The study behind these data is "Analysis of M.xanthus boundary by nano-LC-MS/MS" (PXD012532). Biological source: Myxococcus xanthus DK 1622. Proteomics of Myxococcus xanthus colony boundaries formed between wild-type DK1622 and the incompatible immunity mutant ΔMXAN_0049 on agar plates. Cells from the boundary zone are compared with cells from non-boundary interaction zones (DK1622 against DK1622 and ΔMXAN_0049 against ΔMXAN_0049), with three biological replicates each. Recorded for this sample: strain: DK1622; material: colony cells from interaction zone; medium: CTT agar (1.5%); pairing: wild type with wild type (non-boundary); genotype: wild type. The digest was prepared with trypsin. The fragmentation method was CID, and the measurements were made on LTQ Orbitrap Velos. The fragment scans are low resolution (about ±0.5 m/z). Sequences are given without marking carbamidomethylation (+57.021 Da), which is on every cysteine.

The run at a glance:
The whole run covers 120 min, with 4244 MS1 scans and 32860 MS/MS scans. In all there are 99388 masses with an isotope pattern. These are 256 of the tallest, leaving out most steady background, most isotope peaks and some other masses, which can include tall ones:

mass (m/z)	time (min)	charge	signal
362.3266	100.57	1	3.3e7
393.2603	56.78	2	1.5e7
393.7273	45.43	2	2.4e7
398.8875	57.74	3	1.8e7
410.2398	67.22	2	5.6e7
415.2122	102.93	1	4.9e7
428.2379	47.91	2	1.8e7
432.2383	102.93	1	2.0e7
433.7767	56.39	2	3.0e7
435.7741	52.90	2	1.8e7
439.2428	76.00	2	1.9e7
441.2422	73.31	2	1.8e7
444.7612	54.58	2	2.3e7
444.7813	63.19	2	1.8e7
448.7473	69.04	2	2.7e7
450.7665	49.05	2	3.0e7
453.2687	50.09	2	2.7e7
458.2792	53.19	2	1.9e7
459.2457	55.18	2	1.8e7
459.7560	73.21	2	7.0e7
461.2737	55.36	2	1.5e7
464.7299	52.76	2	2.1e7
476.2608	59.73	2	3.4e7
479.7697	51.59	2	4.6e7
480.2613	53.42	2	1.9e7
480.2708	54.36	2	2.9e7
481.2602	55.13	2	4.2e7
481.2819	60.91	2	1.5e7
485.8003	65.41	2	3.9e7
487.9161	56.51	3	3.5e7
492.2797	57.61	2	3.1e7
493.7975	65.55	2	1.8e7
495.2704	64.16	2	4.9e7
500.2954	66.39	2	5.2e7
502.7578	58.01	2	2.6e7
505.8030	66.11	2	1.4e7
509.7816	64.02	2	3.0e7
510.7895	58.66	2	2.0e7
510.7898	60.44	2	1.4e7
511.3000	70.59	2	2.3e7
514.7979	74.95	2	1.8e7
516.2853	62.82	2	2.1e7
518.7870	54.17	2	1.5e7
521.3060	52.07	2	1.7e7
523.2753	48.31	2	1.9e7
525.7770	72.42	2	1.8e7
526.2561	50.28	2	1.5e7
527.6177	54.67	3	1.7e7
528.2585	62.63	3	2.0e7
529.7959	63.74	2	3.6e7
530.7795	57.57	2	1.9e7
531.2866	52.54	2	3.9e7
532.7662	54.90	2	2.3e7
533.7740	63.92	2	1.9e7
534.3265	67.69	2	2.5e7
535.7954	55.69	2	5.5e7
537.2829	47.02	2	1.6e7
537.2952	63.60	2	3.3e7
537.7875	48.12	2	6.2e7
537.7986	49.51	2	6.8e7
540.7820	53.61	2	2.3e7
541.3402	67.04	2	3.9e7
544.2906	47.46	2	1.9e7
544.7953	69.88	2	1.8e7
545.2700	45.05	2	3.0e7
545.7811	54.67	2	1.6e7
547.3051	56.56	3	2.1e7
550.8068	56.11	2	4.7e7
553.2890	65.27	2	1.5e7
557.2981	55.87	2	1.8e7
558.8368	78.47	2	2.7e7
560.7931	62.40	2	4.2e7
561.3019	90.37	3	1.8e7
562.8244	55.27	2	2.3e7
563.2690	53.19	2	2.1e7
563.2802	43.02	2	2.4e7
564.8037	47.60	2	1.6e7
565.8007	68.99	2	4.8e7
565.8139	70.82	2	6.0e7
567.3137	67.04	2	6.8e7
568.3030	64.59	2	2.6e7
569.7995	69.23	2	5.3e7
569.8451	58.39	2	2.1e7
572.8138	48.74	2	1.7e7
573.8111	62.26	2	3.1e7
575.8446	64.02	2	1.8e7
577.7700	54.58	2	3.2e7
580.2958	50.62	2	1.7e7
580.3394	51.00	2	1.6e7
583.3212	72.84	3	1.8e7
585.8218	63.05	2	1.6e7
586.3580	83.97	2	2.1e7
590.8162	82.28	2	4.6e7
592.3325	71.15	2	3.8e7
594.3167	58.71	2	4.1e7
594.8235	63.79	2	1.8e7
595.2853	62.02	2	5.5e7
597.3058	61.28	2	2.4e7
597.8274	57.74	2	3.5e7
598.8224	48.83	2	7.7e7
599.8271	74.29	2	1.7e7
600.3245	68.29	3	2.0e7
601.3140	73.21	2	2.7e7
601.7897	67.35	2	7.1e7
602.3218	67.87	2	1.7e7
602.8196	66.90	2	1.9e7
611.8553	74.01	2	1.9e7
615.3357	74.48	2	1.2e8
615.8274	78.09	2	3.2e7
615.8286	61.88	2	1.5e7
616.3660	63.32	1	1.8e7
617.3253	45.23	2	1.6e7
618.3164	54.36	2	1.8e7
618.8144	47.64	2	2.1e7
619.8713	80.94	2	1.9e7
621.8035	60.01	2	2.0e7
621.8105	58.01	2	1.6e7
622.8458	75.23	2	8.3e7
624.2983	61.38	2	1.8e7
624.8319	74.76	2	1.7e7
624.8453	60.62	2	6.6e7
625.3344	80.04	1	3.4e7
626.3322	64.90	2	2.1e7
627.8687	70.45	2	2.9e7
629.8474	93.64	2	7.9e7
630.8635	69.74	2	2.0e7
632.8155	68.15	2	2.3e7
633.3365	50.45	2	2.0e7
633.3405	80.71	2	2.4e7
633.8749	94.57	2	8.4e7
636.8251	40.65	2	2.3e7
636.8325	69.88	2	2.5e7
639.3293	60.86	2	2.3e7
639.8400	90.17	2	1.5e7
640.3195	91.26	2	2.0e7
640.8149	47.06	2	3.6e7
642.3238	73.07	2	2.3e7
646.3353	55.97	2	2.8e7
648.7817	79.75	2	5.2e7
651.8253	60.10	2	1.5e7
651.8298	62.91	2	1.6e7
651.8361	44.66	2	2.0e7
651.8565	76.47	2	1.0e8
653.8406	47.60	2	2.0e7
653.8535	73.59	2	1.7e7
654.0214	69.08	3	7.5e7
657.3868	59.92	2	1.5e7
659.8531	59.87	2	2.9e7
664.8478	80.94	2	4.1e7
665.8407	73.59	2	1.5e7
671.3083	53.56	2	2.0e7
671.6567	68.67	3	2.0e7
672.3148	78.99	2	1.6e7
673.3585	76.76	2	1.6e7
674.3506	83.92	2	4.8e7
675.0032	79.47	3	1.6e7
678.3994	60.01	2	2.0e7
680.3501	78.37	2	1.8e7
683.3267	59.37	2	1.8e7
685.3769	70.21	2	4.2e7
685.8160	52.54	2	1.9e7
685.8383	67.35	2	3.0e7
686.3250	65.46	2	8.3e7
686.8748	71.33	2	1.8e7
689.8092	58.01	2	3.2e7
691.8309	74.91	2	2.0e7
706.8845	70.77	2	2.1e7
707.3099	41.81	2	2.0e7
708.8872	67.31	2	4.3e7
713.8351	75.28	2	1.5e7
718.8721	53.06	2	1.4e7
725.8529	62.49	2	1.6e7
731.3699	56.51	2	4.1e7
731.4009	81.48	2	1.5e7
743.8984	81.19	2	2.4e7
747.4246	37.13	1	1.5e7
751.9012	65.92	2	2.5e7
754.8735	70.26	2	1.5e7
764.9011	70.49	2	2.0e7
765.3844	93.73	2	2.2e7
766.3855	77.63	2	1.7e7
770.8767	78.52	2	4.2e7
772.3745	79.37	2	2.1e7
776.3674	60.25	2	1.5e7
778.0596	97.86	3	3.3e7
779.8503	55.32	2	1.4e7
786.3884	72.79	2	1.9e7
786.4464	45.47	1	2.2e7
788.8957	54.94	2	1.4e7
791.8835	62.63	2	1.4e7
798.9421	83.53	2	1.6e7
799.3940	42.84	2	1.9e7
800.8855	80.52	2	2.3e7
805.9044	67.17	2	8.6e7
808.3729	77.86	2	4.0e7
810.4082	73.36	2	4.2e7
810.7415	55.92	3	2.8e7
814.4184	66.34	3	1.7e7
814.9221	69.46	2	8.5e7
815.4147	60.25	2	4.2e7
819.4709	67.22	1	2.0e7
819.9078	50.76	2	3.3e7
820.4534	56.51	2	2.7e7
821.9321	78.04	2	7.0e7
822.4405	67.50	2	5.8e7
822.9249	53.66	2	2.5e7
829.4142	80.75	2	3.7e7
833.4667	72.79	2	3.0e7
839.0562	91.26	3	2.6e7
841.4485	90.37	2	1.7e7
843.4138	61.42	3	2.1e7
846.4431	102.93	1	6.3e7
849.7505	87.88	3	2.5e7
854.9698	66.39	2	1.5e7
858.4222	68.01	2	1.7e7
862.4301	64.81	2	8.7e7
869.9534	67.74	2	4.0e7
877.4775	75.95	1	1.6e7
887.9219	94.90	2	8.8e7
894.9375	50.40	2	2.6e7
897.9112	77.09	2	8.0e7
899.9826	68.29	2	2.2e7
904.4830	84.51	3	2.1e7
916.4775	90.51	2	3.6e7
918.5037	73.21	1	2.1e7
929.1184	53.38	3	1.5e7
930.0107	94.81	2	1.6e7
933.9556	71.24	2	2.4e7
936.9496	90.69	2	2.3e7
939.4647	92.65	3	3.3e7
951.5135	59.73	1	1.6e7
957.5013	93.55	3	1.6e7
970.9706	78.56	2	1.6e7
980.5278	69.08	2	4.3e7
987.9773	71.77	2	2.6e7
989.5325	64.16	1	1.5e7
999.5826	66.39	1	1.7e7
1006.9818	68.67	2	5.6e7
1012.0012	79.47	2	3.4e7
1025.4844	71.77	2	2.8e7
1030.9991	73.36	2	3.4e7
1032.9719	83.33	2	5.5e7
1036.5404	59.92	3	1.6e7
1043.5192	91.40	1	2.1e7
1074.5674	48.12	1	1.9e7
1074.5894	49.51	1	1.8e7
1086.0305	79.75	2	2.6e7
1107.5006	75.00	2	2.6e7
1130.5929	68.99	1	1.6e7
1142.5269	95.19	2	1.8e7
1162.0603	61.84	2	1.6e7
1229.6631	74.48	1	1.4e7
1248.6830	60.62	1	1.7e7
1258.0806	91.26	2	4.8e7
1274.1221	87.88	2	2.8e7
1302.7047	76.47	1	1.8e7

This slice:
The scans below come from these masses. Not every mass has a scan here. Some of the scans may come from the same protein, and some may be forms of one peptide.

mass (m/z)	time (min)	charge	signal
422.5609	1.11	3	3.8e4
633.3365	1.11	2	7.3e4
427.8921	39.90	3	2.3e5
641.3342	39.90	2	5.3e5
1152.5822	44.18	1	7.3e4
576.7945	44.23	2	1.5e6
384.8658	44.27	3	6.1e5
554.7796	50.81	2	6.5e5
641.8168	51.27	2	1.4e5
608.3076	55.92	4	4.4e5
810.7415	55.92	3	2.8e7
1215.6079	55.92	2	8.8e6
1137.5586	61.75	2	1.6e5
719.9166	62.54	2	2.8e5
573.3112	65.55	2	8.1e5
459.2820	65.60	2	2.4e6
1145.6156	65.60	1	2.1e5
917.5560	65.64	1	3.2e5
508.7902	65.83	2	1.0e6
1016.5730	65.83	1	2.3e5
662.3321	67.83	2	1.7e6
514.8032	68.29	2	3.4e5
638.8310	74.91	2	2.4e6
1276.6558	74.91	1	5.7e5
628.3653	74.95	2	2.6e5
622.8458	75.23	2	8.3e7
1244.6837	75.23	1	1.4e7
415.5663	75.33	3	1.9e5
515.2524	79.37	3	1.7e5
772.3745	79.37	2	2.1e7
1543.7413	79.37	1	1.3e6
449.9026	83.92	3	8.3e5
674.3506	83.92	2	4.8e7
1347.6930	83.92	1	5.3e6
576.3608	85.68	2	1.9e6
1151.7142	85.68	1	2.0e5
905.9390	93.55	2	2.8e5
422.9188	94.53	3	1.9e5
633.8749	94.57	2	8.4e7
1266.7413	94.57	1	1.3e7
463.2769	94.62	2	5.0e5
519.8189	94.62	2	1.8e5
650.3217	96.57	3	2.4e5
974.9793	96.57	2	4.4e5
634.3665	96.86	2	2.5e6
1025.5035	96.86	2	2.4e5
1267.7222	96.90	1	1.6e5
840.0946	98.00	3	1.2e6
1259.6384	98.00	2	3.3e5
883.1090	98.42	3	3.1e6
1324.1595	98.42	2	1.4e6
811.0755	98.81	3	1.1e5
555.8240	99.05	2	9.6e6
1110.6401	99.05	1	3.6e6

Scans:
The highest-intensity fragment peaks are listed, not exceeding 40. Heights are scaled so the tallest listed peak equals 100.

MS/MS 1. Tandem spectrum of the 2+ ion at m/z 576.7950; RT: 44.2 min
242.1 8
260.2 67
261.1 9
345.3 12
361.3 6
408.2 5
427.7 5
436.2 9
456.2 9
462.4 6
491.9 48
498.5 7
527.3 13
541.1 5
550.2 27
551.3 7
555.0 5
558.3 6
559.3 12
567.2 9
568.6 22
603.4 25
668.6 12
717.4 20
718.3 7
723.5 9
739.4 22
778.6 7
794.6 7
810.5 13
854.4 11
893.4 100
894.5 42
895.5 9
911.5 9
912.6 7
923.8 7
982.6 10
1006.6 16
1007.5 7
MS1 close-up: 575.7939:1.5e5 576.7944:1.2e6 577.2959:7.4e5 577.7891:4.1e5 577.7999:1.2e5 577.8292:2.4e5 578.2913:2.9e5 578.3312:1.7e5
Fragment annotation:
893.4 b9
260.2 y2
491.9 y9(2+)
894.5 b9 iso1
550.2 b6
603.4 y5
717.4 y6
1006.6 b10
527.3 y10(2+)
854.4 y7
982.6 y9
456.2 y8(2+)
911.5 y8
436.2 b5
242.1 b3
718.3 y6 iso1
1007.5 b10 iso1
551.3 b6 iso1
912.6 y8 iso1
427.7 y7(2+)
408.2 a5
ID: VAAGHNPMDIK (prob. 0.99)
Source protein: Chaperonin GroEL 2 (groEL2, Q1D2S1)

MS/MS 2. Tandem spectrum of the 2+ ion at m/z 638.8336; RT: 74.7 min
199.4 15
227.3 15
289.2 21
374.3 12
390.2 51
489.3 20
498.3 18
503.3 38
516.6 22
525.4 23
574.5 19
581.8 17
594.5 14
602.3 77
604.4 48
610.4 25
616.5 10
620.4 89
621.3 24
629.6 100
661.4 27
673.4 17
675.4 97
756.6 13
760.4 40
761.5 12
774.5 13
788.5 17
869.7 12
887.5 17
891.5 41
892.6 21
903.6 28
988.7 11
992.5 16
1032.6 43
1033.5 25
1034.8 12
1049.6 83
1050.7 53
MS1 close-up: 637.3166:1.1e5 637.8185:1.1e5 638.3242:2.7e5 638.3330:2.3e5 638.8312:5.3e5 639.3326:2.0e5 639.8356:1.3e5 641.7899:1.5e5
Fragment annotation:
629.6 parent-H2O(2+)
675.4 y7
602.3 b5
390.2 y4
604.4 y6
1032.6 y10
503.3 y5
903.6 y9
1033.5 y10 iso1
289.2 y3
489.3 b4
788.5 y8
887.5 b8
673.4 b6
227.3 b2-H2O
774.5 b7
374.3 b3
ID: MLEDIATLTGGR (prob. 0.99)
Source protein: Chaperonin GroEL 2 (groEL2, Q1D2S1)

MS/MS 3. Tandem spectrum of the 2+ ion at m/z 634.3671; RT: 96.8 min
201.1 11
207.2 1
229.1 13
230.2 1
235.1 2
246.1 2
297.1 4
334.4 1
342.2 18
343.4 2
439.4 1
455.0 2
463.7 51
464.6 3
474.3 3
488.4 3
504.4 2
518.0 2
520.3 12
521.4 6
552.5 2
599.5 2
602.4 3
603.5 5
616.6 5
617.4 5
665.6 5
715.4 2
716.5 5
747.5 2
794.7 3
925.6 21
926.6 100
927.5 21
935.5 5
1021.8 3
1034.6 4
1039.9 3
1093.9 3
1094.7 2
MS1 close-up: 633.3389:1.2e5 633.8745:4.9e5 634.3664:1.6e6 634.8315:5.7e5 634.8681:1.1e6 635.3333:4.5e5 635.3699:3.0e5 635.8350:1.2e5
Fragment annotation:
926.6 y8
463.7 y8(2+)
927.5 y8 iso1
342.2 b3
229.1 b2
520.3 y9(2+)
201.1 a2
716.5 y6
603.5 y5
665.6 b6
474.3 y4
1039.9 y9
794.7 b7
1021.8 y9-H2O
1093.9 b10
552.5 b5
1094.7 b10 iso1
ID: DLLPILEQ[Deamidated]VAR (prob. 0.95)
Source protein: Chaperonin GroEL 2 (groEL2, Q1D2S1)

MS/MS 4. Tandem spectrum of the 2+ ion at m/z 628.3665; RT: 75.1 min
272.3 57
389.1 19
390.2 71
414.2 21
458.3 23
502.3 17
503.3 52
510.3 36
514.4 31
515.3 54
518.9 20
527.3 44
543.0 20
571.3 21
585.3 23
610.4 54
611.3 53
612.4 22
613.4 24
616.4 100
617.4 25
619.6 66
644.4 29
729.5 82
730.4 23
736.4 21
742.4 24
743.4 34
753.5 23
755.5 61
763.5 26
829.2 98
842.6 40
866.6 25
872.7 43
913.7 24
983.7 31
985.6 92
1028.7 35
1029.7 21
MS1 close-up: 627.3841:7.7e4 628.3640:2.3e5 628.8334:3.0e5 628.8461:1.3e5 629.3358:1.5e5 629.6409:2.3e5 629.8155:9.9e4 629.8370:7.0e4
Fragment annotation:
616.4 y5
729.5 y6
390.2 y3
619.6 parent-H2O(2+)
503.3 y4
527.3 b5
842.6 y7
510.3 b5-NH3
1028.7 y9
617.4 y5 iso1
866.6 b8
913.7 y8
730.4 y6 iso1
753.5 b7
736.4 b7-NH3
414.2 b4
1029.7 y9 iso1
ID: LNDALILINEK (prob. 0.99)
Source protein: Chaperonin GroEL 2 (groEL2, Q1D2S1)

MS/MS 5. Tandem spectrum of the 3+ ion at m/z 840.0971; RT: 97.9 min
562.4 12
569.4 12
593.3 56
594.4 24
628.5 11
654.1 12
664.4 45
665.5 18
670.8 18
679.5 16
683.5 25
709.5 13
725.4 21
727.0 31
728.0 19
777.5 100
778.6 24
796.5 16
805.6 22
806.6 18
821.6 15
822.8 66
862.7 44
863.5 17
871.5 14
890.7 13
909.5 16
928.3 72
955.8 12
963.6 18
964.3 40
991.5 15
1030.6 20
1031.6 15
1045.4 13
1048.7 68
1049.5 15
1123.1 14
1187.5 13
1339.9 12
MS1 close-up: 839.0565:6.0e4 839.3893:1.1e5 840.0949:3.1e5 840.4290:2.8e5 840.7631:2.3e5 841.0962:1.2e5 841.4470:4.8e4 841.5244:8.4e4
Fragment annotation:
777.5 y7
928.3 b19(2+)
1048.7 y10
593.3 y5
664.4 y6
862.7 b18-H2O(2+)
727.0 b15-H2O(2+)
683.5 b7
594.4 y5 iso1
778.6 y7 iso1
1030.6 y10-H2O
963.6 b20(2+)
679.5 b14(2+)
1031.6 y10-H2O iso1
991.5 y9
871.5 b18(2+)
890.7 y8
955.8 b10
ID: IAQVGTISANGDETIGTIIADAMEK (prob. 0.90)
Source protein: Chaperonin GroEL 2 (groEL2, Q1D2S1)

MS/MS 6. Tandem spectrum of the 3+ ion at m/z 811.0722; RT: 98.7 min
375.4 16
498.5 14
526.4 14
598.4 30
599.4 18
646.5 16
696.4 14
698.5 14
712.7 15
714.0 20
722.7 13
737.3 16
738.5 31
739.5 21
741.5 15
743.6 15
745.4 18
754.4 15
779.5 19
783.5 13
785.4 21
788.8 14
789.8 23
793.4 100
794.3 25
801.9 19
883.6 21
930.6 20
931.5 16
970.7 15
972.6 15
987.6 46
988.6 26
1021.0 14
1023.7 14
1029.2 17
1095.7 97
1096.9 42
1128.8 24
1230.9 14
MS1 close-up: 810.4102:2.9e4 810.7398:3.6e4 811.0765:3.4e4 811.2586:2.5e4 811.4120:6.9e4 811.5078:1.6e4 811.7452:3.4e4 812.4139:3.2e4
Fragment annotation:
987.6 y9
1128.8 b22(2+)
930.6 y8
779.5 b16(2+)
745.4 y6
375.4 y3
970.7 b9-H2O or y9-NH3
722.7 b14(2+)
ID: ITVDKDNTTIVDGAGGQQEIEAR at M+1 (prob. 0.45); else ITVDKDN[Deamidated]TTIVDGAGGQQEIEAR (prob. 0.20); else other (prob. 0.35)
Source protein: Chaperonin GroEL 2 (groEL2, Q1D2S1), if the peptide is right

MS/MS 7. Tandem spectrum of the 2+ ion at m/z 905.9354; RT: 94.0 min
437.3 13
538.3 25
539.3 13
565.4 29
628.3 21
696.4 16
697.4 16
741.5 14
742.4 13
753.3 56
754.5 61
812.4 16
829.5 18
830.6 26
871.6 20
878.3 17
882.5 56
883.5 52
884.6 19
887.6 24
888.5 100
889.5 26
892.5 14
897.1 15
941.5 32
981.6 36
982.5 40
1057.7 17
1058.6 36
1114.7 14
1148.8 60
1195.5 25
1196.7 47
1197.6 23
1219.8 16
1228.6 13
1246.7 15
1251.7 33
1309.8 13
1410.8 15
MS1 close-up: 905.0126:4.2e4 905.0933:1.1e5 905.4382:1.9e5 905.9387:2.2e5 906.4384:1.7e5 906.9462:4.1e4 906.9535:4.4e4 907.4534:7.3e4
Fragment annotation:
882.5 y7
753.3 y6
981.6 y8
565.4 y4
1195.5 y10
829.5 b8
1057.7 b10
696.4 y5
1114.7 b11
437.3 y3
ID: GLETTLDVVEGMQFDR at M+1 (prob. 0.30); else GLETTLDVVEGMQ[Deamidated]FDR (prob. 0.10); else other (prob. 0.60)
Deamidation and a 13C precursor both add about 1 Da.
Source protein: Chaperonin GroEL 2 (groEL2, Q1D2S1) (or a close relative), if the peptide is right

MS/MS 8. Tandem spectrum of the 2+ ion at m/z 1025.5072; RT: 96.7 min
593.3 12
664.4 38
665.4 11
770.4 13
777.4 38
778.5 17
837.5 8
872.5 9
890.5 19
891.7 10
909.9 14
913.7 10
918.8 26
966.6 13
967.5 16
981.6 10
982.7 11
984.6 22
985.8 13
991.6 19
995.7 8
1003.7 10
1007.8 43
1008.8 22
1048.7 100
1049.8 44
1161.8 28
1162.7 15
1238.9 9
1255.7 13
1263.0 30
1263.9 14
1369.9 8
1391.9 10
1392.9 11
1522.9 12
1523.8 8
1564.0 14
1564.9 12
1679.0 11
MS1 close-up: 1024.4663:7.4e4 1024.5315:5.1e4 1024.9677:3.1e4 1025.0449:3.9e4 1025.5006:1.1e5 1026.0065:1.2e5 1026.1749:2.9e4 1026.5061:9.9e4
Compared with scan 5, this peptide measures about 468.27 Da lighter. Recurring here: scan 5's y5, y6, y7, y8, y9 and y10.
Fragment annotation:
1048.7 y10
1049.8 y10 iso1
777.4 y7
664.4 y6
1263.0 y12
1161.8 y11
918.8 y18(2+)
984.6 b10-H2O
890.5 y8
991.6 y9
778.5 y7 iso1
1162.7 y11 iso1
1263.9 y12 iso1
1564.0 y15
770.4 b8-H2O
1255.7 b13-H2O
593.3 y5
1564.9 y15 iso1
665.4 y6 iso1
1392.9 y13 iso1
1391.9 y13
891.7 y8 iso1
872.5 b9-NH3 or y8-H2O
ID: TISANGDETIGTIIADAMEK (prob. 0.99)
Source protein: Chaperonin GroEL 2 (groEL2, Q1D2S1)

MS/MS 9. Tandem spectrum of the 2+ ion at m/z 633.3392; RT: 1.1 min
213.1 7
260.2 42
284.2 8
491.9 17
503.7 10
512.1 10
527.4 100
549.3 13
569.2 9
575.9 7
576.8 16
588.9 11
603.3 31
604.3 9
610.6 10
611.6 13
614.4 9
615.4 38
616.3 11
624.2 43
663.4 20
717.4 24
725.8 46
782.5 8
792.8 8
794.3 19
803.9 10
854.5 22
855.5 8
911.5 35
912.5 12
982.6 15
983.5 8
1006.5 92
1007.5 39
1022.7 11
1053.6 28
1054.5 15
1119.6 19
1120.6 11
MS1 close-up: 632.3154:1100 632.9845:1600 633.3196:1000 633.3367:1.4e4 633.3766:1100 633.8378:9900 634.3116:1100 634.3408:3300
Against scan 1, this peptide measures about 113.09 Da heavier. The peaks in common include that scan's y2, y5, y6, y7, y8, y9, y9(2+) and y10(2+). Shifted by that mass: scan 1's b5 to 549.3 (b6 here), b6 to 663.4 (b7 here), b9 to 1006.5 (b10 here), b10 to 1119.6 (b11 here).
Fragment annotation:
527.4 y10(2+)
1006.5 b10
624.2 parent-H2O(2+)
260.2 y2
1007.5 b10 iso1
911.5 y8
603.3 y5
1053.6 y10
717.4 y6
854.5 y7
663.4 b7
1119.6 b11
491.9 y9(2+)
576.8 y11(2+)
1054.5 y10 iso1
982.6 y9
549.3 b6
912.5 y8 iso1
1120.6 b11 iso1
604.3 y5 iso1
284.2 b3
983.5 y9 iso1
855.5 y7 iso1
213.1 b2
ID: LVAAGHNPMDIK (prob. 0.99)
Source protein: Chaperonin GroEL 2 (groEL2, Q1D2S1)

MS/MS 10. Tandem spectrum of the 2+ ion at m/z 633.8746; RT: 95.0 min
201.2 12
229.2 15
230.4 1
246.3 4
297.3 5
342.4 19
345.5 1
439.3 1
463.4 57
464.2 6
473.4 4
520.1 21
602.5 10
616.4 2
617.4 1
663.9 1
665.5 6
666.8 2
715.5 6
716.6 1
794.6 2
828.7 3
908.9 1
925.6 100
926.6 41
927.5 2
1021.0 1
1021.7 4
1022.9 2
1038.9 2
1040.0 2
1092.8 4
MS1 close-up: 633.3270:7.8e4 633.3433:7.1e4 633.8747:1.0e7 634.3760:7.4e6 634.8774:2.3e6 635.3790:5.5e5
Against scan 3, the neutral mass is about 0.99 Da lighter. The peaks in common include that scan's b2, b3, b6, b7, y8(2+) and y9(2+).
Fragment annotation:
925.6 y8
463.4 y8(2+)
926.6 y8 iso1
520.1 y9(2+)
342.4 b3
229.2 b2
201.2 a2
602.5 y5
715.5 y6
665.5 b6
1092.8 b10
473.4 y4
246.3 y2
828.7 y7
1038.9 y9
794.6 b7
716.6 y6 iso1
439.3 b4
ID: DLLPILEQVAR (prob. 0.99)
Source protein: Chaperonin GroEL 2 (groEL2, Q1D2S1)

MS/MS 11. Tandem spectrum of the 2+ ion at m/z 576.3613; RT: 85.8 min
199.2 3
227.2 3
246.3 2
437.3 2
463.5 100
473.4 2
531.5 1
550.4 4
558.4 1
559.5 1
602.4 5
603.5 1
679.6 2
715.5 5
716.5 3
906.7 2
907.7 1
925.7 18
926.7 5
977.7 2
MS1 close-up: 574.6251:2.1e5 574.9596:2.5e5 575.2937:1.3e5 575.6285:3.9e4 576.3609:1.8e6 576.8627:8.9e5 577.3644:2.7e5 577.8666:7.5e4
Relative to scan 10, the neutral mass is about 115.03 Da lighter. The peaks in common include scan 10's y2, y4, y5, y6, y8 and y8(2+). Shifted by that mass: that scan's b3 to 227.2 (b2 here), b6 to 550.4 (b5 here), b7 to 679.6 (b6 here), b10 to 977.7 (b9 here).
Fragment annotation:
463.5 y8(2+)
925.7 y8
926.7 y8 iso1
602.4 y5
715.5 y6
550.4 b5
227.2 b2
199.2 a2
716.5 y6 iso1
906.7 b8
977.7 b9
246.3 y2
473.4 y4
679.6 b6
603.5 y5 iso1
ID: LLPILEQVAR (prob. 0.99)
Source protein: Chaperonin GroEL 2 (groEL2, Q1D2S1)

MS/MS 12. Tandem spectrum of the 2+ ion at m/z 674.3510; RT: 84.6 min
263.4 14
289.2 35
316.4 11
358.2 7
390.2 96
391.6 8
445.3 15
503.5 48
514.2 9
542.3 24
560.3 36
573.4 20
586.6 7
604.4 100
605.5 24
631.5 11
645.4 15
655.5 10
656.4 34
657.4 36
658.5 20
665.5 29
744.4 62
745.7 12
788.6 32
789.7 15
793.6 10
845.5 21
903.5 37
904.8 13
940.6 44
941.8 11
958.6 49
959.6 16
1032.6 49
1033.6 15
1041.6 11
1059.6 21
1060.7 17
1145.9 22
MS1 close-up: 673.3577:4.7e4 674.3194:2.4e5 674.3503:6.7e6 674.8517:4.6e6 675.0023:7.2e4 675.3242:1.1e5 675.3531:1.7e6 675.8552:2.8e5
Compared with scan 2, the neutral mass is about 71.03 Da heavier. Shared peaks include scan 2's y3, y4, y5, y6, y8, y9 and y10. Moved by the same mass: that scan's b3 to 445.3 (b4 here), b4 to 560.3 (b5 here), b6 to 744.4 (b7 here), b7 to 845.5 (b8 here), b8 to 958.6 (b9 here).
Fragment annotation:
604.4 y6
390.2 y4
744.4 b7
958.6 b9
1032.6 y10
503.5 y5
903.5 y9
560.3 b5
289.2 y3
788.6 y8
665.5 parent-H2O(2+)
542.3 b5-H2O
605.5 y6 iso1
1059.6 b10
845.5 b8
573.4 y11(2+)
1060.7 b10 iso1
959.6 b9 iso1
1033.6 y10 iso1
789.7 y8 iso1
445.3 b4
645.4 a6
1041.6 b10-H2O
316.4 b3
586.6 y6-H2O
ID: AMLEDIATLTGGR (prob. 0.99)
Source protein: Chaperonin GroEL 2 (groEL2, Q1D2S1)

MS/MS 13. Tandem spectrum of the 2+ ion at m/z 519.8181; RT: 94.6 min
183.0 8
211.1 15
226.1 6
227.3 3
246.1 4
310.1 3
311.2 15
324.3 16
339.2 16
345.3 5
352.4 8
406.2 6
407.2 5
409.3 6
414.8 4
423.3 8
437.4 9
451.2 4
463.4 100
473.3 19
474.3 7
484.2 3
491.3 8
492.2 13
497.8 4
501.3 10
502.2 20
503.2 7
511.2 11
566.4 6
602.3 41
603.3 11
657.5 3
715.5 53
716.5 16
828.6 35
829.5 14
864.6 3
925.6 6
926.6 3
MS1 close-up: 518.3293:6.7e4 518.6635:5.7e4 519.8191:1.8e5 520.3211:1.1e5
Fragment annotation:
463.4 y8(2+)
715.5 y6
602.3 y5
828.6 y7
473.3 y4
716.5 y6 iso1
324.3 b3
211.1 b2
829.5 y7 iso1
603.3 y5 iso1
511.2 parent-H2O(2+)
437.4 b4
474.3 y4 iso1
925.6 y8
566.4 b5
409.3 a4
345.3 y3
414.8 y7(2+)
246.1 y2
926.6 y8 iso1
864.6 b8
ID: LPILEQVAR (prob. 0.50); else IPLLEQVAR (prob. 0.50)
The sequence fits with Ile and with Leu.
Source protein: Chaperonin GroEL 2 (groEL2, Q1D2S1) (or a close relative)

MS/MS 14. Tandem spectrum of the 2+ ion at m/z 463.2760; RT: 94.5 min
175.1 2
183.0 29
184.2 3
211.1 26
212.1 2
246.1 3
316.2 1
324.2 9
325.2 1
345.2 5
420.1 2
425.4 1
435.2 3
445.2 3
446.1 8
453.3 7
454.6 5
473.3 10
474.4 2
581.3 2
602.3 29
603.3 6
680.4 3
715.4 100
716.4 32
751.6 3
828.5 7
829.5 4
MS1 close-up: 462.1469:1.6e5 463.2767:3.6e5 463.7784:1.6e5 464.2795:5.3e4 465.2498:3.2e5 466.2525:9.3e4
Fragment annotation:
715.4 y6
716.4 y6 iso1
602.3 y5
183.0 a2
211.1 b2
473.3 y4
324.2 b3
453.3 b4
828.5 y7
603.3 y5 iso1
345.2 y3
829.5 y7 iso1
246.1 y2
435.2 b4-H2O
680.4 b6
751.6 b7
175.1 y1
474.4 y4 iso1
581.3 b5
ID: PILEQVAR (prob. 0.50); else PLLEQVAR (prob. 0.50)
The sequence fits with Ile and with Leu.
Source protein: Chaperonin GroEL 2 (groEL2, Q1D2S1) (or a close relative)

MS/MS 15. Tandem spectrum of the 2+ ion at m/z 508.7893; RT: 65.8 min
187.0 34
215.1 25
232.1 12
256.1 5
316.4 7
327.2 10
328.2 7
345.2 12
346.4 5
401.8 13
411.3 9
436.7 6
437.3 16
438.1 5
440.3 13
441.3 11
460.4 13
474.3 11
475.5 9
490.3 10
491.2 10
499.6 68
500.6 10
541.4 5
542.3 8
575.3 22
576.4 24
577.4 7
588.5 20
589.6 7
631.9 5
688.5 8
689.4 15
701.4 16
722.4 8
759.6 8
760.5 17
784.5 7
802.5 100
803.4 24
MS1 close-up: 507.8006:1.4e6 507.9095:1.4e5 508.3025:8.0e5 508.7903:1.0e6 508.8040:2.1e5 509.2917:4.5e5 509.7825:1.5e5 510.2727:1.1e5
Fragment annotation:
802.5 y7
499.6 parent-H2O(2+)
187.0 a2
215.1 b2
803.4 y7 iso1
701.4 y6
401.8 y7(2+)
345.2 y3
232.1 y2
327.2 y3-H2O
411.3 b4-H2O
784.5 y7-H2O
316.4 b3
ID: TITLQDLGR (prob. 0.99)
Source protein: Chaperonin GroEL 2 (groEL2, Q1D2S1)

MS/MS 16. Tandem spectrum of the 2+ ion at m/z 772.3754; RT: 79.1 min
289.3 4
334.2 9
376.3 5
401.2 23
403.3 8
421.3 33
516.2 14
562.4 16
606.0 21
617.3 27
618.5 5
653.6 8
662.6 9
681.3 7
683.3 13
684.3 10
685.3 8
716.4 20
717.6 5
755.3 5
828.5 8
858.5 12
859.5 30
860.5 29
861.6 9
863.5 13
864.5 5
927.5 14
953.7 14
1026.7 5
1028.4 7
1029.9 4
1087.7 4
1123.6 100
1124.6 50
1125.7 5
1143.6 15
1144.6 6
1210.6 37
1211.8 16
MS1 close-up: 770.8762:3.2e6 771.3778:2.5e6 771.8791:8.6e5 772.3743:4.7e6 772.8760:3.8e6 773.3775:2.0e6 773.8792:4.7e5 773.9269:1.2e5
Fragment annotation:
1123.6 y9
1124.6 y9 iso1
1210.6 y10
421.3 b4
617.3 y5
401.2 y3
606.0 y10(2+)
716.4 y6
562.4 y9(2+)
1143.6 b10
927.5 b8
516.2 y4
863.5 y7
334.2 b3
662.6 y11(2+)
403.3 b4-H2O
828.5 b7
681.3 b6
1028.4 b9
1144.6 b10 iso1
864.5 y7 iso1
717.6 y6 iso1
1026.7 y8
618.5 y5 iso1
ID: GYLSPYFVTDPER (prob. 0.99)
Source protein: Chaperonin GroEL 2 (groEL2, Q1D2S1)

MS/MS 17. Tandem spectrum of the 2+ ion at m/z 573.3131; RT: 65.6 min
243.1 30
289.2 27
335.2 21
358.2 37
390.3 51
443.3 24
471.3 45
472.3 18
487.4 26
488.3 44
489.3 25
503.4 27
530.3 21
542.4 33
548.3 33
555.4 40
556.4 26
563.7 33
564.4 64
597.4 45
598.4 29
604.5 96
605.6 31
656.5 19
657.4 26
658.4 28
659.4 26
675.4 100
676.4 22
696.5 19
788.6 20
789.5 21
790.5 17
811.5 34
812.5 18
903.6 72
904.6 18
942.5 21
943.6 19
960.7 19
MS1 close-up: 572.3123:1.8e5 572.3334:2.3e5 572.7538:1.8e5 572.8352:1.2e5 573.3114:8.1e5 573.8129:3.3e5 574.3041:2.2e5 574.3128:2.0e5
Relative to scan 2, the neutral mass is about 131.04 Da lighter. The peaks in common include scan 2's y3, y4, y5, y6, y7, y8 and y9. Moved by the same mass: scan 2's b3 to 243.1 (b2 here), b4 to 358.2 (b3 here), b5 to 471.3 (b4 here), b6 to 542.4 (b5 here).
Fragment annotation:
675.4 y7
604.5 y6
903.6 y9
564.4 parent-H2O(2+)
390.3 y4
471.3 b4
358.2 b3
542.4 b5
605.6 y6 iso1
243.1 b2
658.4 y7-NH3
503.4 y5
289.2 y3
657.4 y7-H2O
443.3 a4
676.4 y7 iso1
788.6 y8
904.6 y9 iso1
472.3 b4 iso1
ID: LEDIATLTGGR (prob. 0.99)
Source protein: Chaperonin GroEL 2 (groEL2, Q1D2S1)

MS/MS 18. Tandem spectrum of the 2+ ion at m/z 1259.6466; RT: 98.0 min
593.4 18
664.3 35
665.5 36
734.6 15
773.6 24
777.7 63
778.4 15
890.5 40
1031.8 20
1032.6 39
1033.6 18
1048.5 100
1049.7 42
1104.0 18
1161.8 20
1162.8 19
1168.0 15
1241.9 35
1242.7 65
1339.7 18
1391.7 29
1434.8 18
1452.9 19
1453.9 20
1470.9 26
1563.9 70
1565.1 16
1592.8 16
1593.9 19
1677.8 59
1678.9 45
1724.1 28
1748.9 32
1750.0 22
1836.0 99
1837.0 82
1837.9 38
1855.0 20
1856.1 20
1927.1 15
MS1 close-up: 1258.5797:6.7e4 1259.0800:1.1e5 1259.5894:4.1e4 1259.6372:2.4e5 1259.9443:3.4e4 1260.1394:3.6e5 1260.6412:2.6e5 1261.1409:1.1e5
The same neutral mass as scan 5, in a different charge state and at about the same time. Recurring here: scan 5's y5, y6, y7, y8 and y10.
Fragment annotation:
1048.5 y10
1836.0 y18
1837.0 y18 iso1
1563.9 y15
777.7 y7
1677.8 y16
1678.9 y16 iso1
1049.7 y10 iso1
890.5 y8
665.5 b7-H2O
664.3 y6
1748.9 y17
1391.7 y13
1724.1 b18-H2O
1470.9 b15
773.6 y15-H2O(2+)
1750.0 y17 iso1
1856.1 b19 iso1
1161.8 y11
1453.9 b15-NH3
1855.0 b19
1452.9 b15-H2O
593.4 y5
1339.7 b14-H2O
1104.0 y22(2+)
1565.1 y15 iso1
1168.0 y23(2+)
ID: IAQVGTISANGDETIGTIIADAMEK (prob. 0.99)
Source protein: Chaperonin GroEL 2 (groEL2, Q1D2S1)

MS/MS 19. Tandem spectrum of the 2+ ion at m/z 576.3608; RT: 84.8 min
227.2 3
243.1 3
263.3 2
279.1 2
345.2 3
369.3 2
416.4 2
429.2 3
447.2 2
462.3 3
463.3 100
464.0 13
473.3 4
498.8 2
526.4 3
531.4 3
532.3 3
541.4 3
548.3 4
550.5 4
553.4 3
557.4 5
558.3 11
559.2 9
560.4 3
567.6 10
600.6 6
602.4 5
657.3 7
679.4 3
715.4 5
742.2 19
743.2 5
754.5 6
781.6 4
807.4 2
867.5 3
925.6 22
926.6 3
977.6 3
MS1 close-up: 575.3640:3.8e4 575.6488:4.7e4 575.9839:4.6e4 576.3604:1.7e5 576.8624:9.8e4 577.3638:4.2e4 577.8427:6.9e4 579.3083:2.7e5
Same precursor as scan 11. The peaks in common include scan 11's b5, b6, b9, y4, y5, y6, y8 and y8(2+).
Fragment annotation:
463.3 y8(2+)
925.6 y8
567.6 parent-H2O(2+)
715.4 y6
602.4 y5
550.5 b5
473.3 y4
926.6 y8 iso1
227.2 b2
345.2 y3
977.6 b9
679.4 b6
807.4 b7
ID: LLPILEQVAR (prob. 0.99)
Source protein: Chaperonin GroEL 2 (groEL2, Q1D2S1)

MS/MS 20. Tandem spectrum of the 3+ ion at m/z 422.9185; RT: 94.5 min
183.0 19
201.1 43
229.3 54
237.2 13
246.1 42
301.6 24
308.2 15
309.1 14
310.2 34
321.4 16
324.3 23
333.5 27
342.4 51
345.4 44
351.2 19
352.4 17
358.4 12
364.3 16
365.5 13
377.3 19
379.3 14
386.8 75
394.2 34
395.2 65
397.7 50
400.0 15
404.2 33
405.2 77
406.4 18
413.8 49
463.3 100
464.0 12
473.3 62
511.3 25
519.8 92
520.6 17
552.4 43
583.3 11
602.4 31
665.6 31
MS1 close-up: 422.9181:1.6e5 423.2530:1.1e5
Same neutral mass as scan 10, in a different charge state and at about the same time. Shared peaks include scan 10's b2, b3, b6, y2, y4, y5, y8(2+) and y9(2+).
Fragment annotation:
463.3 y8(2+)
519.8 y9(2+)
473.3 y4
229.3 b2
342.4 b3
397.7 b7(2+)
345.4 y3
552.4 b5
201.1 a2
246.1 y2
665.6 b6
602.4 y5
333.5 b6(2+)
301.6 y5(2+)
324.3 b3-H2O or b6-H2O(2+)
237.2 y4(2+)
358.4 y6(2+)
ID: DLLPILEQVAR (prob. 0.99)
Source protein: Chaperonin GroEL 2 (groEL2, Q1D2S1)

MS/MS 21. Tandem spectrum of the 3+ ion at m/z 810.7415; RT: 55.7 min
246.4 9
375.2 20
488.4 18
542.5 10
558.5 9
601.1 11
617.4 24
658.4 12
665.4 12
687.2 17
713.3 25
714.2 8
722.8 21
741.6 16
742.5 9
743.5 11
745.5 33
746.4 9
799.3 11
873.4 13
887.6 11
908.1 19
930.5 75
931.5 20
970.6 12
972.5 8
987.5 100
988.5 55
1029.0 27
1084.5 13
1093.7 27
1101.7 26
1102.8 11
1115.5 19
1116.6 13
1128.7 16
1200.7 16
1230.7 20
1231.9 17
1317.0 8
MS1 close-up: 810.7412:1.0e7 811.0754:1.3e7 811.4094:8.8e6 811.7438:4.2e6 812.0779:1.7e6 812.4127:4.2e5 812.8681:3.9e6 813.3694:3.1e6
Fragment annotation:
987.5 y9
930.5 y8
745.5 y6
1029.0 b20(2+)
1101.7 b10
617.4 y5
722.8 b14(2+)
375.2 y3
1230.7 y12
931.5 y8 iso1
1115.5 y11
488.4 y4
687.2 b13(2+)
1128.7 b22(2+)
1200.7 b11
1116.6 y11 iso1
873.4 y7
658.4 b12(2+)
665.4 y13(2+)
1102.8 b10 iso1
887.6 b8
601.1 b11(2+)
746.4 y6 iso1
558.5 y11(2+)
ID: ITVDKDNTTIVDGAGGQQEIEAR (prob. 0.99)
Source protein: Chaperonin GroEL 2 (groEL2, Q1D2S1)

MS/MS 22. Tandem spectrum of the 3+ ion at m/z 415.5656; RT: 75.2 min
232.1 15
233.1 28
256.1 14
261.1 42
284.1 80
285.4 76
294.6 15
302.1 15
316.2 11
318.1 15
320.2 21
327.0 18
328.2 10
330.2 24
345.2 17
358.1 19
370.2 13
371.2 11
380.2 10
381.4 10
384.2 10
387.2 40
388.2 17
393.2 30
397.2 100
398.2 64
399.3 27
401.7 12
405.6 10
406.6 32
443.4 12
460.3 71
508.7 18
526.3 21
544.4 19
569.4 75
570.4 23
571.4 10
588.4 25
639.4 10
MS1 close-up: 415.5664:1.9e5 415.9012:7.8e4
Relative to scan 15, the neutral mass is about 228.11 Da heavier. Shared peaks include scan 15's y2, y3 and y7(2+). Shifted by that mass: that scan's b3 to 544.4 (b5 here).
Fragment annotation:
460.3 y4
588.4 y5
330.2 b3
526.3 b5-H2O
544.4 b5
508.7 y9(2+)
345.2 y3
294.6 y5(2+)
232.1 y2
401.7 y7(2+)
639.4 b6-H2O
ID: LDTITLQDLGR (prob. 0.99)
Source protein: Chaperonin GroEL 2 (groEL2, Q1D2S1)

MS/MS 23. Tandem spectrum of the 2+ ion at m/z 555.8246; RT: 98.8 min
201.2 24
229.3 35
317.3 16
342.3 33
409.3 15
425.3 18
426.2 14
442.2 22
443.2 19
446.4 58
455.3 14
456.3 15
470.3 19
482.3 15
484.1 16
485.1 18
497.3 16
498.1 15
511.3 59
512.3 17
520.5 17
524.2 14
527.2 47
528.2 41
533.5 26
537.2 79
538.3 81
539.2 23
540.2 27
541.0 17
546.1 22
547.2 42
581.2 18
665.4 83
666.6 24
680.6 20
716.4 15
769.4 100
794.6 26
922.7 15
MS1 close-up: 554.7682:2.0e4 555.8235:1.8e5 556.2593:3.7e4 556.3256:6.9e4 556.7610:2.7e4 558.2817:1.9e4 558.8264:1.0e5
Against scan 20, the neutral mass is about 156.10 Da lighter. Shared peaks include that scan's b2, b3 and b6. Moved by the same mass: that scan's y4 to 317.3 (y3 here), y5 to 446.4 (y4 here).
Fragment annotation:
769.4 y7
665.4 b6
446.4 y4
547.2 parent-H2O(2+)
229.3 b2
342.3 b3
794.6 b7
201.2 a2
666.6 b6 iso1
317.3 y3
922.7 b8
ID: DLLPILEQVA (prob. 0.98)
Source protein: Chaperonin GroEL 2 (groEL2, Q1D2S1)

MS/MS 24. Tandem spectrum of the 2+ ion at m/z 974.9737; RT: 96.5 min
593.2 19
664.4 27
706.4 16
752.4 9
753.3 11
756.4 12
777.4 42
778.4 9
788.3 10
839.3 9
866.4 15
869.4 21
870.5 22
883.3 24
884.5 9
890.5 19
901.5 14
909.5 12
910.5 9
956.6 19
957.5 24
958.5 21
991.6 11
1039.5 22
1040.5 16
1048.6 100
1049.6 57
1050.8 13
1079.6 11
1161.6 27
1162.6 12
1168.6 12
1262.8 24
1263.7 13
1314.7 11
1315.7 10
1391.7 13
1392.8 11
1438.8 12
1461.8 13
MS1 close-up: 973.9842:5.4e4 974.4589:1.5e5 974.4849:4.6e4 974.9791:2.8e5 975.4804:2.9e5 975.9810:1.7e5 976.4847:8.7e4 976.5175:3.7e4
Compared with scan 8, the neutral mass is about 101.07 Da lighter. Recurring here: that scan's y6, y7, y8, y9, y10, y11, y12 and y13.
Fragment annotation:
1048.6 y10
1049.6 y10 iso1
777.4 y7
1161.6 y11
664.4 y6
883.3 b9-H2O
1262.8 y12
890.5 y8
593.2 y5
901.5 b9
1391.7 y13
1263.7 y12 iso1
1162.6 y11 iso1
1392.8 y13 iso1
991.6 y9
788.3 b8
778.4 y7 iso1
884.5 b9-H2O iso1
ID: ISANGDETIGTIIADAMEK (prob. 0.99)
Source protein: Chaperonin GroEL 2 (groEL2, Q1D2S1)

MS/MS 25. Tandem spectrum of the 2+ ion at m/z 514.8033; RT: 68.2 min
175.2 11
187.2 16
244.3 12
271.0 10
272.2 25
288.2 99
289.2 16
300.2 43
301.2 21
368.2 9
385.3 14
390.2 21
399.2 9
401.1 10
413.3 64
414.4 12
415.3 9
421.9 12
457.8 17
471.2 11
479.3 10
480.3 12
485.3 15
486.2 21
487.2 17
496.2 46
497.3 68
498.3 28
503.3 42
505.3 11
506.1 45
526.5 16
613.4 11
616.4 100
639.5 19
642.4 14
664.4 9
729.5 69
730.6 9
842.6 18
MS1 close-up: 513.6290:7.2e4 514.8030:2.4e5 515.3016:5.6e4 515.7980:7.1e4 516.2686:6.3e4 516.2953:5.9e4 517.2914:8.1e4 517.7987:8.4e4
Relative to scan 4, the neutral mass is about 227.13 Da lighter. Recurring here: that scan's y3, y4, y5, y6 and y7. Moved by the same mass: that scan's b4 to 187.2 (b2 here), b5 to 300.2 (b3 here), b8 to 639.5 (b6 here).
Fragment annotation:
616.4 y5
729.5 y6
413.3 b4
506.1 parent-H2O(2+)
300.2 b3
503.3 y4
272.2 a3
486.2 y4-NH3
390.2 y3
639.5 b6
842.6 y7
187.2 b2
485.3 y4-H2O
421.9 y7(2+)
414.4 b4 iso1
730.6 y6 iso1
ID: DALILINEK (prob. 0.99)
Source protein: Chaperonin GroEL 2 (groEL2, Q1D2S1)

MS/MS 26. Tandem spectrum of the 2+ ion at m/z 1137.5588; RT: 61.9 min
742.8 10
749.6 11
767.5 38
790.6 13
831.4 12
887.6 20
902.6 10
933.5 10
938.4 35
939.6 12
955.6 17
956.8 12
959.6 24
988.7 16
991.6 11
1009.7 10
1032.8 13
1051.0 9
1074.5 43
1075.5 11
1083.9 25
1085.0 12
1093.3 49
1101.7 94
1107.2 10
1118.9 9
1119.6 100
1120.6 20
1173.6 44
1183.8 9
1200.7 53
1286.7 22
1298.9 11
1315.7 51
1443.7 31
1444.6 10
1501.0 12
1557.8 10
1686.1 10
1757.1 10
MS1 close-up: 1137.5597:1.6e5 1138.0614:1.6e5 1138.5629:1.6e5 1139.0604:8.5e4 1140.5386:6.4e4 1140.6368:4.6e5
Relative to scan 21, the neutral mass is about 156.10 Da lighter. Shared peaks include scan 21's b8, b10 and b11. Moved by the same mass: that scan's y9 to 831.4 (y8 here), y11 to 959.6 (y10 here), y12 to 1074.5 (y11 here).
Fragment annotation:
1101.7 b10
1200.7 b11
1315.7 b12
1093.3 b21(2+)
1173.6 y12
1074.5 y11
1443.7 b14
959.6 y10
1286.7 y13
887.6 b8
988.7 b9
831.4 y8
1501.0 b15
1075.5 y11 iso1
1298.9 b12-NH3
1686.1 b17
1557.8 b16
1444.6 b14 iso1
902.6 y9
1183.8 b11-NH3
ID: ITVDKDNTTIVDGAGGQQEIEA (prob. 0.99)
Source protein: Chaperonin GroEL 2 (groEL2, Q1D2S1)

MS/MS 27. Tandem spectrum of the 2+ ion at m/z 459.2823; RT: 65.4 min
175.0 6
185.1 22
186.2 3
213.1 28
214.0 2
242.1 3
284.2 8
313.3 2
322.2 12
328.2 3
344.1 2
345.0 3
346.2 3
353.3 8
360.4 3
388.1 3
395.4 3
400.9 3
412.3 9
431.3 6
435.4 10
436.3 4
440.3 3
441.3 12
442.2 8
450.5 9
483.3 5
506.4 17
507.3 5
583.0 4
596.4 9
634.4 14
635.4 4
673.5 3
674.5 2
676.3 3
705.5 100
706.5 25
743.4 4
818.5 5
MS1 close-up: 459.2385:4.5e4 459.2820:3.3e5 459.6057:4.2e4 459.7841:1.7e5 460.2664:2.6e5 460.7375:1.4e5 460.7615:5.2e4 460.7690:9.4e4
Fragment annotation:
705.5 y6
213.1 b2
706.5 y6 iso1
185.1 a2
506.4 y4
634.4 y5
322.2 y2
435.4 y3
596.4 b6
412.3 b4
450.5 parent-H2O(2+)
353.3 y6(2+)
284.2 b3
175.0 y1
483.3 b5
507.3 y4 iso1
818.5 y7
635.4 y5 iso1
743.4 b7
436.3 y3 iso1
ID: VLAQAIFR (prob. 0.99)
Source protein: Chaperonin GroEL 2 (groEL2, Q1D2S1)

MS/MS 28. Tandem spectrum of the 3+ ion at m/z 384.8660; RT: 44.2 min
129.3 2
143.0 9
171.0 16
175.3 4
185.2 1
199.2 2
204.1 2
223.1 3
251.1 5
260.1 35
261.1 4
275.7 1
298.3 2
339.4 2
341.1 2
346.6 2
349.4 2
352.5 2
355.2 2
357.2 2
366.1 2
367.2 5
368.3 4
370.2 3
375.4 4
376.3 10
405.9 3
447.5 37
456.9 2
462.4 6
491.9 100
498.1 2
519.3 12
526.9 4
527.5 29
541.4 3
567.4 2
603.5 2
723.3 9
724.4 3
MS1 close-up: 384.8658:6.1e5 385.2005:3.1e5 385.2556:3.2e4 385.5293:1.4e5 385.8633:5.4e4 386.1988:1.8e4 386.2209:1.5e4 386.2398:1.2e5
The same neutral mass as scan 1, at another charge and at about the same time. The peaks in common include scan 1's y2, y9(2+) and y10(2+).
Fragment annotation:
491.9 y9(2+)
447.5 b9(2+)
260.1 y2
527.5 y10(2+)
171.0 b2
143.0 a2
375.4 y3
ID: VAAGHNPMDIK (prob. 0.99)
Source protein: Chaperonin GroEL 2 (groEL2, Q1D2S1)

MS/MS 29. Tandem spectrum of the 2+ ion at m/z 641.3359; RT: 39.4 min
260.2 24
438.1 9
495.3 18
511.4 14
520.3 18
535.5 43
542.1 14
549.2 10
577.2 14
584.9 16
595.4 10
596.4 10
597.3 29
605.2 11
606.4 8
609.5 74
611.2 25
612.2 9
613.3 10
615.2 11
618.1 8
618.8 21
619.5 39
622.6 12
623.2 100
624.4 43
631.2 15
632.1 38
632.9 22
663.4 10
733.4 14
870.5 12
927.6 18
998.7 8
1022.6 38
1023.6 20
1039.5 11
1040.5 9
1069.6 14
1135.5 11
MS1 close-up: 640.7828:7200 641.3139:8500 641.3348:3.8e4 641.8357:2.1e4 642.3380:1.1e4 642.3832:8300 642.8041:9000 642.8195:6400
Relative to scan 9, the neutral mass is about 15.99 Da heavier. The peaks in common include scan 9's b7 and y2. Shifted by that mass: scan 9's b10 to 1022.6, b11 to 1135.5, y5 to 619.5, y6 to 733.4, y7 to 870.5.
Fragment annotation:
535.5 y10(2+)
619.5 y5
1022.6 b10
632.1 parent-H2O(2+)
260.2 y2
1023.6 b10 iso1
927.6 y8
584.9 y11(2+)
733.4 y6
1069.6 y10
870.5 y7
1135.5 b11
663.4 b7
998.7 y9
ID: LVAAGHNPM[Oxidation]DIK (prob. 0.98)
Source protein: Chaperonin GroEL 2 (groEL2, Q1D2S1)

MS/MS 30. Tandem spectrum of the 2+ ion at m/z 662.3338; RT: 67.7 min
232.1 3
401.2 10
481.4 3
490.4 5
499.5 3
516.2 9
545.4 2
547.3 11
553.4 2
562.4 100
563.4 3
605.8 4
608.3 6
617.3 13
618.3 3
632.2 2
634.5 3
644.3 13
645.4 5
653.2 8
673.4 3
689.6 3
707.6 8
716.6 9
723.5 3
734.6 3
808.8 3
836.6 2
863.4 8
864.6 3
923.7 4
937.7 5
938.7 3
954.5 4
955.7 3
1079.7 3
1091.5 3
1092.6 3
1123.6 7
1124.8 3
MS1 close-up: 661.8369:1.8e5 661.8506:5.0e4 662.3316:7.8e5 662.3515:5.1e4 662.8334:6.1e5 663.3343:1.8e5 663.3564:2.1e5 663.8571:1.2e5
Relative to scan 16, this peptide measures about 220.08 Da lighter. The peaks in common include scan 16's y3, y4, y5, y7, y9, y9(2+) and y10(2+). Shifted by that mass: that scan's b7 to 608.3 (b5 here).
Fragment annotation:
562.4 y9(2+)
617.3 y5
401.2 y3
516.2 y4
863.4 y7
1123.6 y9
608.3 b5
605.8 y10(2+)
864.6 y7 iso1
618.3 y5 iso1
1124.8 y9 iso1
ID: LSPYFVTDPER (prob. 0.99)
Source protein: Chaperonin GroEL 2 (groEL2, Q1D2S1)

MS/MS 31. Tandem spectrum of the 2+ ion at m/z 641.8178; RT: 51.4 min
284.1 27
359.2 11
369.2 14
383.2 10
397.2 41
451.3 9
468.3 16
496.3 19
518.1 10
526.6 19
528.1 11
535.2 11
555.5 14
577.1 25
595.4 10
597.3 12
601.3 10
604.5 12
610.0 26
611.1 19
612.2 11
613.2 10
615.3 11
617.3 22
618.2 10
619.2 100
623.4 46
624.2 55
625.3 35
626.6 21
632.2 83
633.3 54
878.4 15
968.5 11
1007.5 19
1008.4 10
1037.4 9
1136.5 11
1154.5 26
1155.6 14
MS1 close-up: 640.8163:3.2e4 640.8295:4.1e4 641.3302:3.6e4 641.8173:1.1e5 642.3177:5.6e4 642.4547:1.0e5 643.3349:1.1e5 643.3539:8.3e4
Fragment annotation:
1154.5 y10
1007.5 y9
878.4 y8
1155.6 y10 iso1
359.2 y3-H2O
1136.5 b10
1008.4 y9 iso1
1037.4 b9
ID: KFENMGAQMVK (prob. 0.99)
Source protein: Chaperonin GroEL 2 (groEL2, Q1D2S1) (or a close relative)

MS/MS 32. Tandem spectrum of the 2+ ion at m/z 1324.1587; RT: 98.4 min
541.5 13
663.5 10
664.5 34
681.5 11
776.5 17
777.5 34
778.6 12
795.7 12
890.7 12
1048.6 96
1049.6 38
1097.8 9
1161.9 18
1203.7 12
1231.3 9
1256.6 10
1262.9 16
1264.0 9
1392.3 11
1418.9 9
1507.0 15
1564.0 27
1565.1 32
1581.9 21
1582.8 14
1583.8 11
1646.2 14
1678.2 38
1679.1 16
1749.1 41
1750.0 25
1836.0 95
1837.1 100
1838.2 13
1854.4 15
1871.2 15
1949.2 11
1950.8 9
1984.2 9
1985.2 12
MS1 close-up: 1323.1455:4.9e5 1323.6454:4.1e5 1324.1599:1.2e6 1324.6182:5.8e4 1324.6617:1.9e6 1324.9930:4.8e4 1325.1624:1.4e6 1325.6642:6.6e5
Compared with scan 18, the neutral mass is about 129.02 Da heavier. The peaks in common include that scan's y7, y8, y10, y11, y15, y16, y17 and y18. Moved by the same mass: that scan's b19 to 1984.2 (b20 here).
Fragment annotation:
1837.1 y18 iso1
1048.6 y10
1836.0 y18
1749.1 y17
1678.2 y16
1049.6 y10 iso1
777.5 y7
664.5 y6
1565.1 y15 iso1
1564.0 y15
1750.0 y17 iso1
1581.9 b16-H2O
1161.9 y11
1679.1 y16 iso1
1262.9 y12
1507.0 y14
1871.2 b19
1582.8 b16-H2O iso1
541.5 b5
778.6 y7 iso1
795.7 b8-NH3
1985.2 b20 iso1
890.7 y8
1949.2 y19
681.5 b7-H2O
1256.6 b13
1984.2 b20
1264.0 y12 iso1
ID: EIAQVGTISANGDETIGTIIADAMEK (prob. 0.99)
Source protein: Chaperonin GroEL 2 (groEL2, Q1D2S1)

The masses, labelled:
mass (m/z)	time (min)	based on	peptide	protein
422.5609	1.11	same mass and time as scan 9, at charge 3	LVAAGHNPMDIK	groEL2
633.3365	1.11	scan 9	LVAAGHNPMDIK	groEL2
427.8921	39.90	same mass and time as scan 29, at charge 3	LVAAGHNPM[Oxidation]DIK	groEL2
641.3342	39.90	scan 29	LVAAGHNPM[Oxidation]DIK	groEL2
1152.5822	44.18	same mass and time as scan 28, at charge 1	VAAGHNPMDIK	groEL2
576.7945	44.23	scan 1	VAAGHNPMDIK	groEL2
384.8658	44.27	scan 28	VAAGHNPMDIK	groEL2
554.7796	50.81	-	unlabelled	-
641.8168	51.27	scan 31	KFENMGAQMVK	groEL2 (or a close relative)
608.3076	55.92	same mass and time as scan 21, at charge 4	ITVDKDNTTIVDGAGGQQEIEAR	groEL2
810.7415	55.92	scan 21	ITVDKDNTTIVDGAGGQQEIEAR	groEL2
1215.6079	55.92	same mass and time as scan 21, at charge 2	ITVDKDNTTIVDGAGGQQEIEAR	groEL2
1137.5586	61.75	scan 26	ITVDKDNTTIVDGAGGQQEIEA	groEL2
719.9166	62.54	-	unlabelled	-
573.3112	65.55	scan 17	LEDIATLTGGR	groEL2
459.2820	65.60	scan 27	VLAQAIFR	groEL2
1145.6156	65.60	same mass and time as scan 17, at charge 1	LEDIATLTGGR	groEL2
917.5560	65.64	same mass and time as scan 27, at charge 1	VLAQAIFR	groEL2
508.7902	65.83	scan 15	TITLQDLGR	groEL2
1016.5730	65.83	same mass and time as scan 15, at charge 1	TITLQDLGR	groEL2
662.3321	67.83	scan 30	LSPYFVTDPER	groEL2
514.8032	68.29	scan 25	DALILINEK	groEL2
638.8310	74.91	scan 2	MLEDIATLTGGR	groEL2
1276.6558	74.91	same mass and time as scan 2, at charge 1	MLEDIATLTGGR	groEL2
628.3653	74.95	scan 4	LNDALILINEK	groEL2
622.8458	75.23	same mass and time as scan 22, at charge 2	LDTITLQDLGR	groEL2
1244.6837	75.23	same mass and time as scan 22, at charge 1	LDTITLQDLGR	groEL2
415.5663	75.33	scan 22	LDTITLQDLGR	groEL2
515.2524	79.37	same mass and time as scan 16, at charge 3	GYLSPYFVTDPER	groEL2
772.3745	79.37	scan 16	GYLSPYFVTDPER	groEL2
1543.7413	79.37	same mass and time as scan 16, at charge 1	GYLSPYFVTDPER	groEL2
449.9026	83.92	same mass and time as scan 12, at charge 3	AMLEDIATLTGGR	groEL2
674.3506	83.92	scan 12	AMLEDIATLTGGR	groEL2
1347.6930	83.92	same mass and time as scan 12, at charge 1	AMLEDIATLTGGR	groEL2
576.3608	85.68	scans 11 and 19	LLPILEQVAR	groEL2
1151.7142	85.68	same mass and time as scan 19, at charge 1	LLPILEQVAR	groEL2
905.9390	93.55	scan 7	GLETTLDVVEGMQFDR at M+1 (only a guess)	groEL2 (or a close relative), if the peptide is right
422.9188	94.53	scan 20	DLLPILEQVAR	groEL2
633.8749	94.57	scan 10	DLLPILEQVAR	groEL2
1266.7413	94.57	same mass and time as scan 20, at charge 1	DLLPILEQVAR	groEL2
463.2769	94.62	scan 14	PILEQVAR (I or L uncertain)	groEL2 (or a close relative)
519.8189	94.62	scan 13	LPILEQVAR (I or L uncertain)	groEL2 (or a close relative)
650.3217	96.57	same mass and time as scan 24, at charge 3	ISANGDETIGTIIADAMEK	groEL2
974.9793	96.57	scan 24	ISANGDETIGTIIADAMEK	groEL2
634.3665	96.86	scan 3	DLLPILEQ[Deamidated]VAR	groEL2
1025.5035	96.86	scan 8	TISANGDETIGTIIADAMEK	groEL2
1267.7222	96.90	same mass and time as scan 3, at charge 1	DLLPILEQ[Deamidated]VAR	groEL2
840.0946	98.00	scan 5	IAQVGTISANGDETIGTIIADAMEK	groEL2
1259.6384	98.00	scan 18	IAQVGTISANGDETIGTIIADAMEK	groEL2
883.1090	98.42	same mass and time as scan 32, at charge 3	EIAQVGTISANGDETIGTIIADAMEK	groEL2
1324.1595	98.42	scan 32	EIAQVGTISANGDETIGTIIADAMEK	groEL2
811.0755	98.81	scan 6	ITVDKDNTTIVDGAGGQQEIEAR at M+1 (only a guess)	groEL2, if the peptide is right
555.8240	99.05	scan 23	DLLPILEQVA	groEL2
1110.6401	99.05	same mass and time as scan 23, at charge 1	DLLPILEQVA	groEL2

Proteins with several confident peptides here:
- Scans 1, 2, 3, 4, 5, 8, 9, 10, 11, 12, 13, 14, 15, 16, 17, 18, 19, 20, 21, 22, 23, 24, 25, 26, 27, 28, 29, 30, 31 and 32: 24 peptides of Chaperonin GroEL 2 (groEL2, Q1D2S1). These scans cover residues 64-74, 93-100, 105-116, 142-167, 197-209, 214-224, 231-241, 286-298, 308-318 and 322-344 of its 549 residues. 3 of the peptides could also come from a close relative. Scans 6 and 7 may belong here too.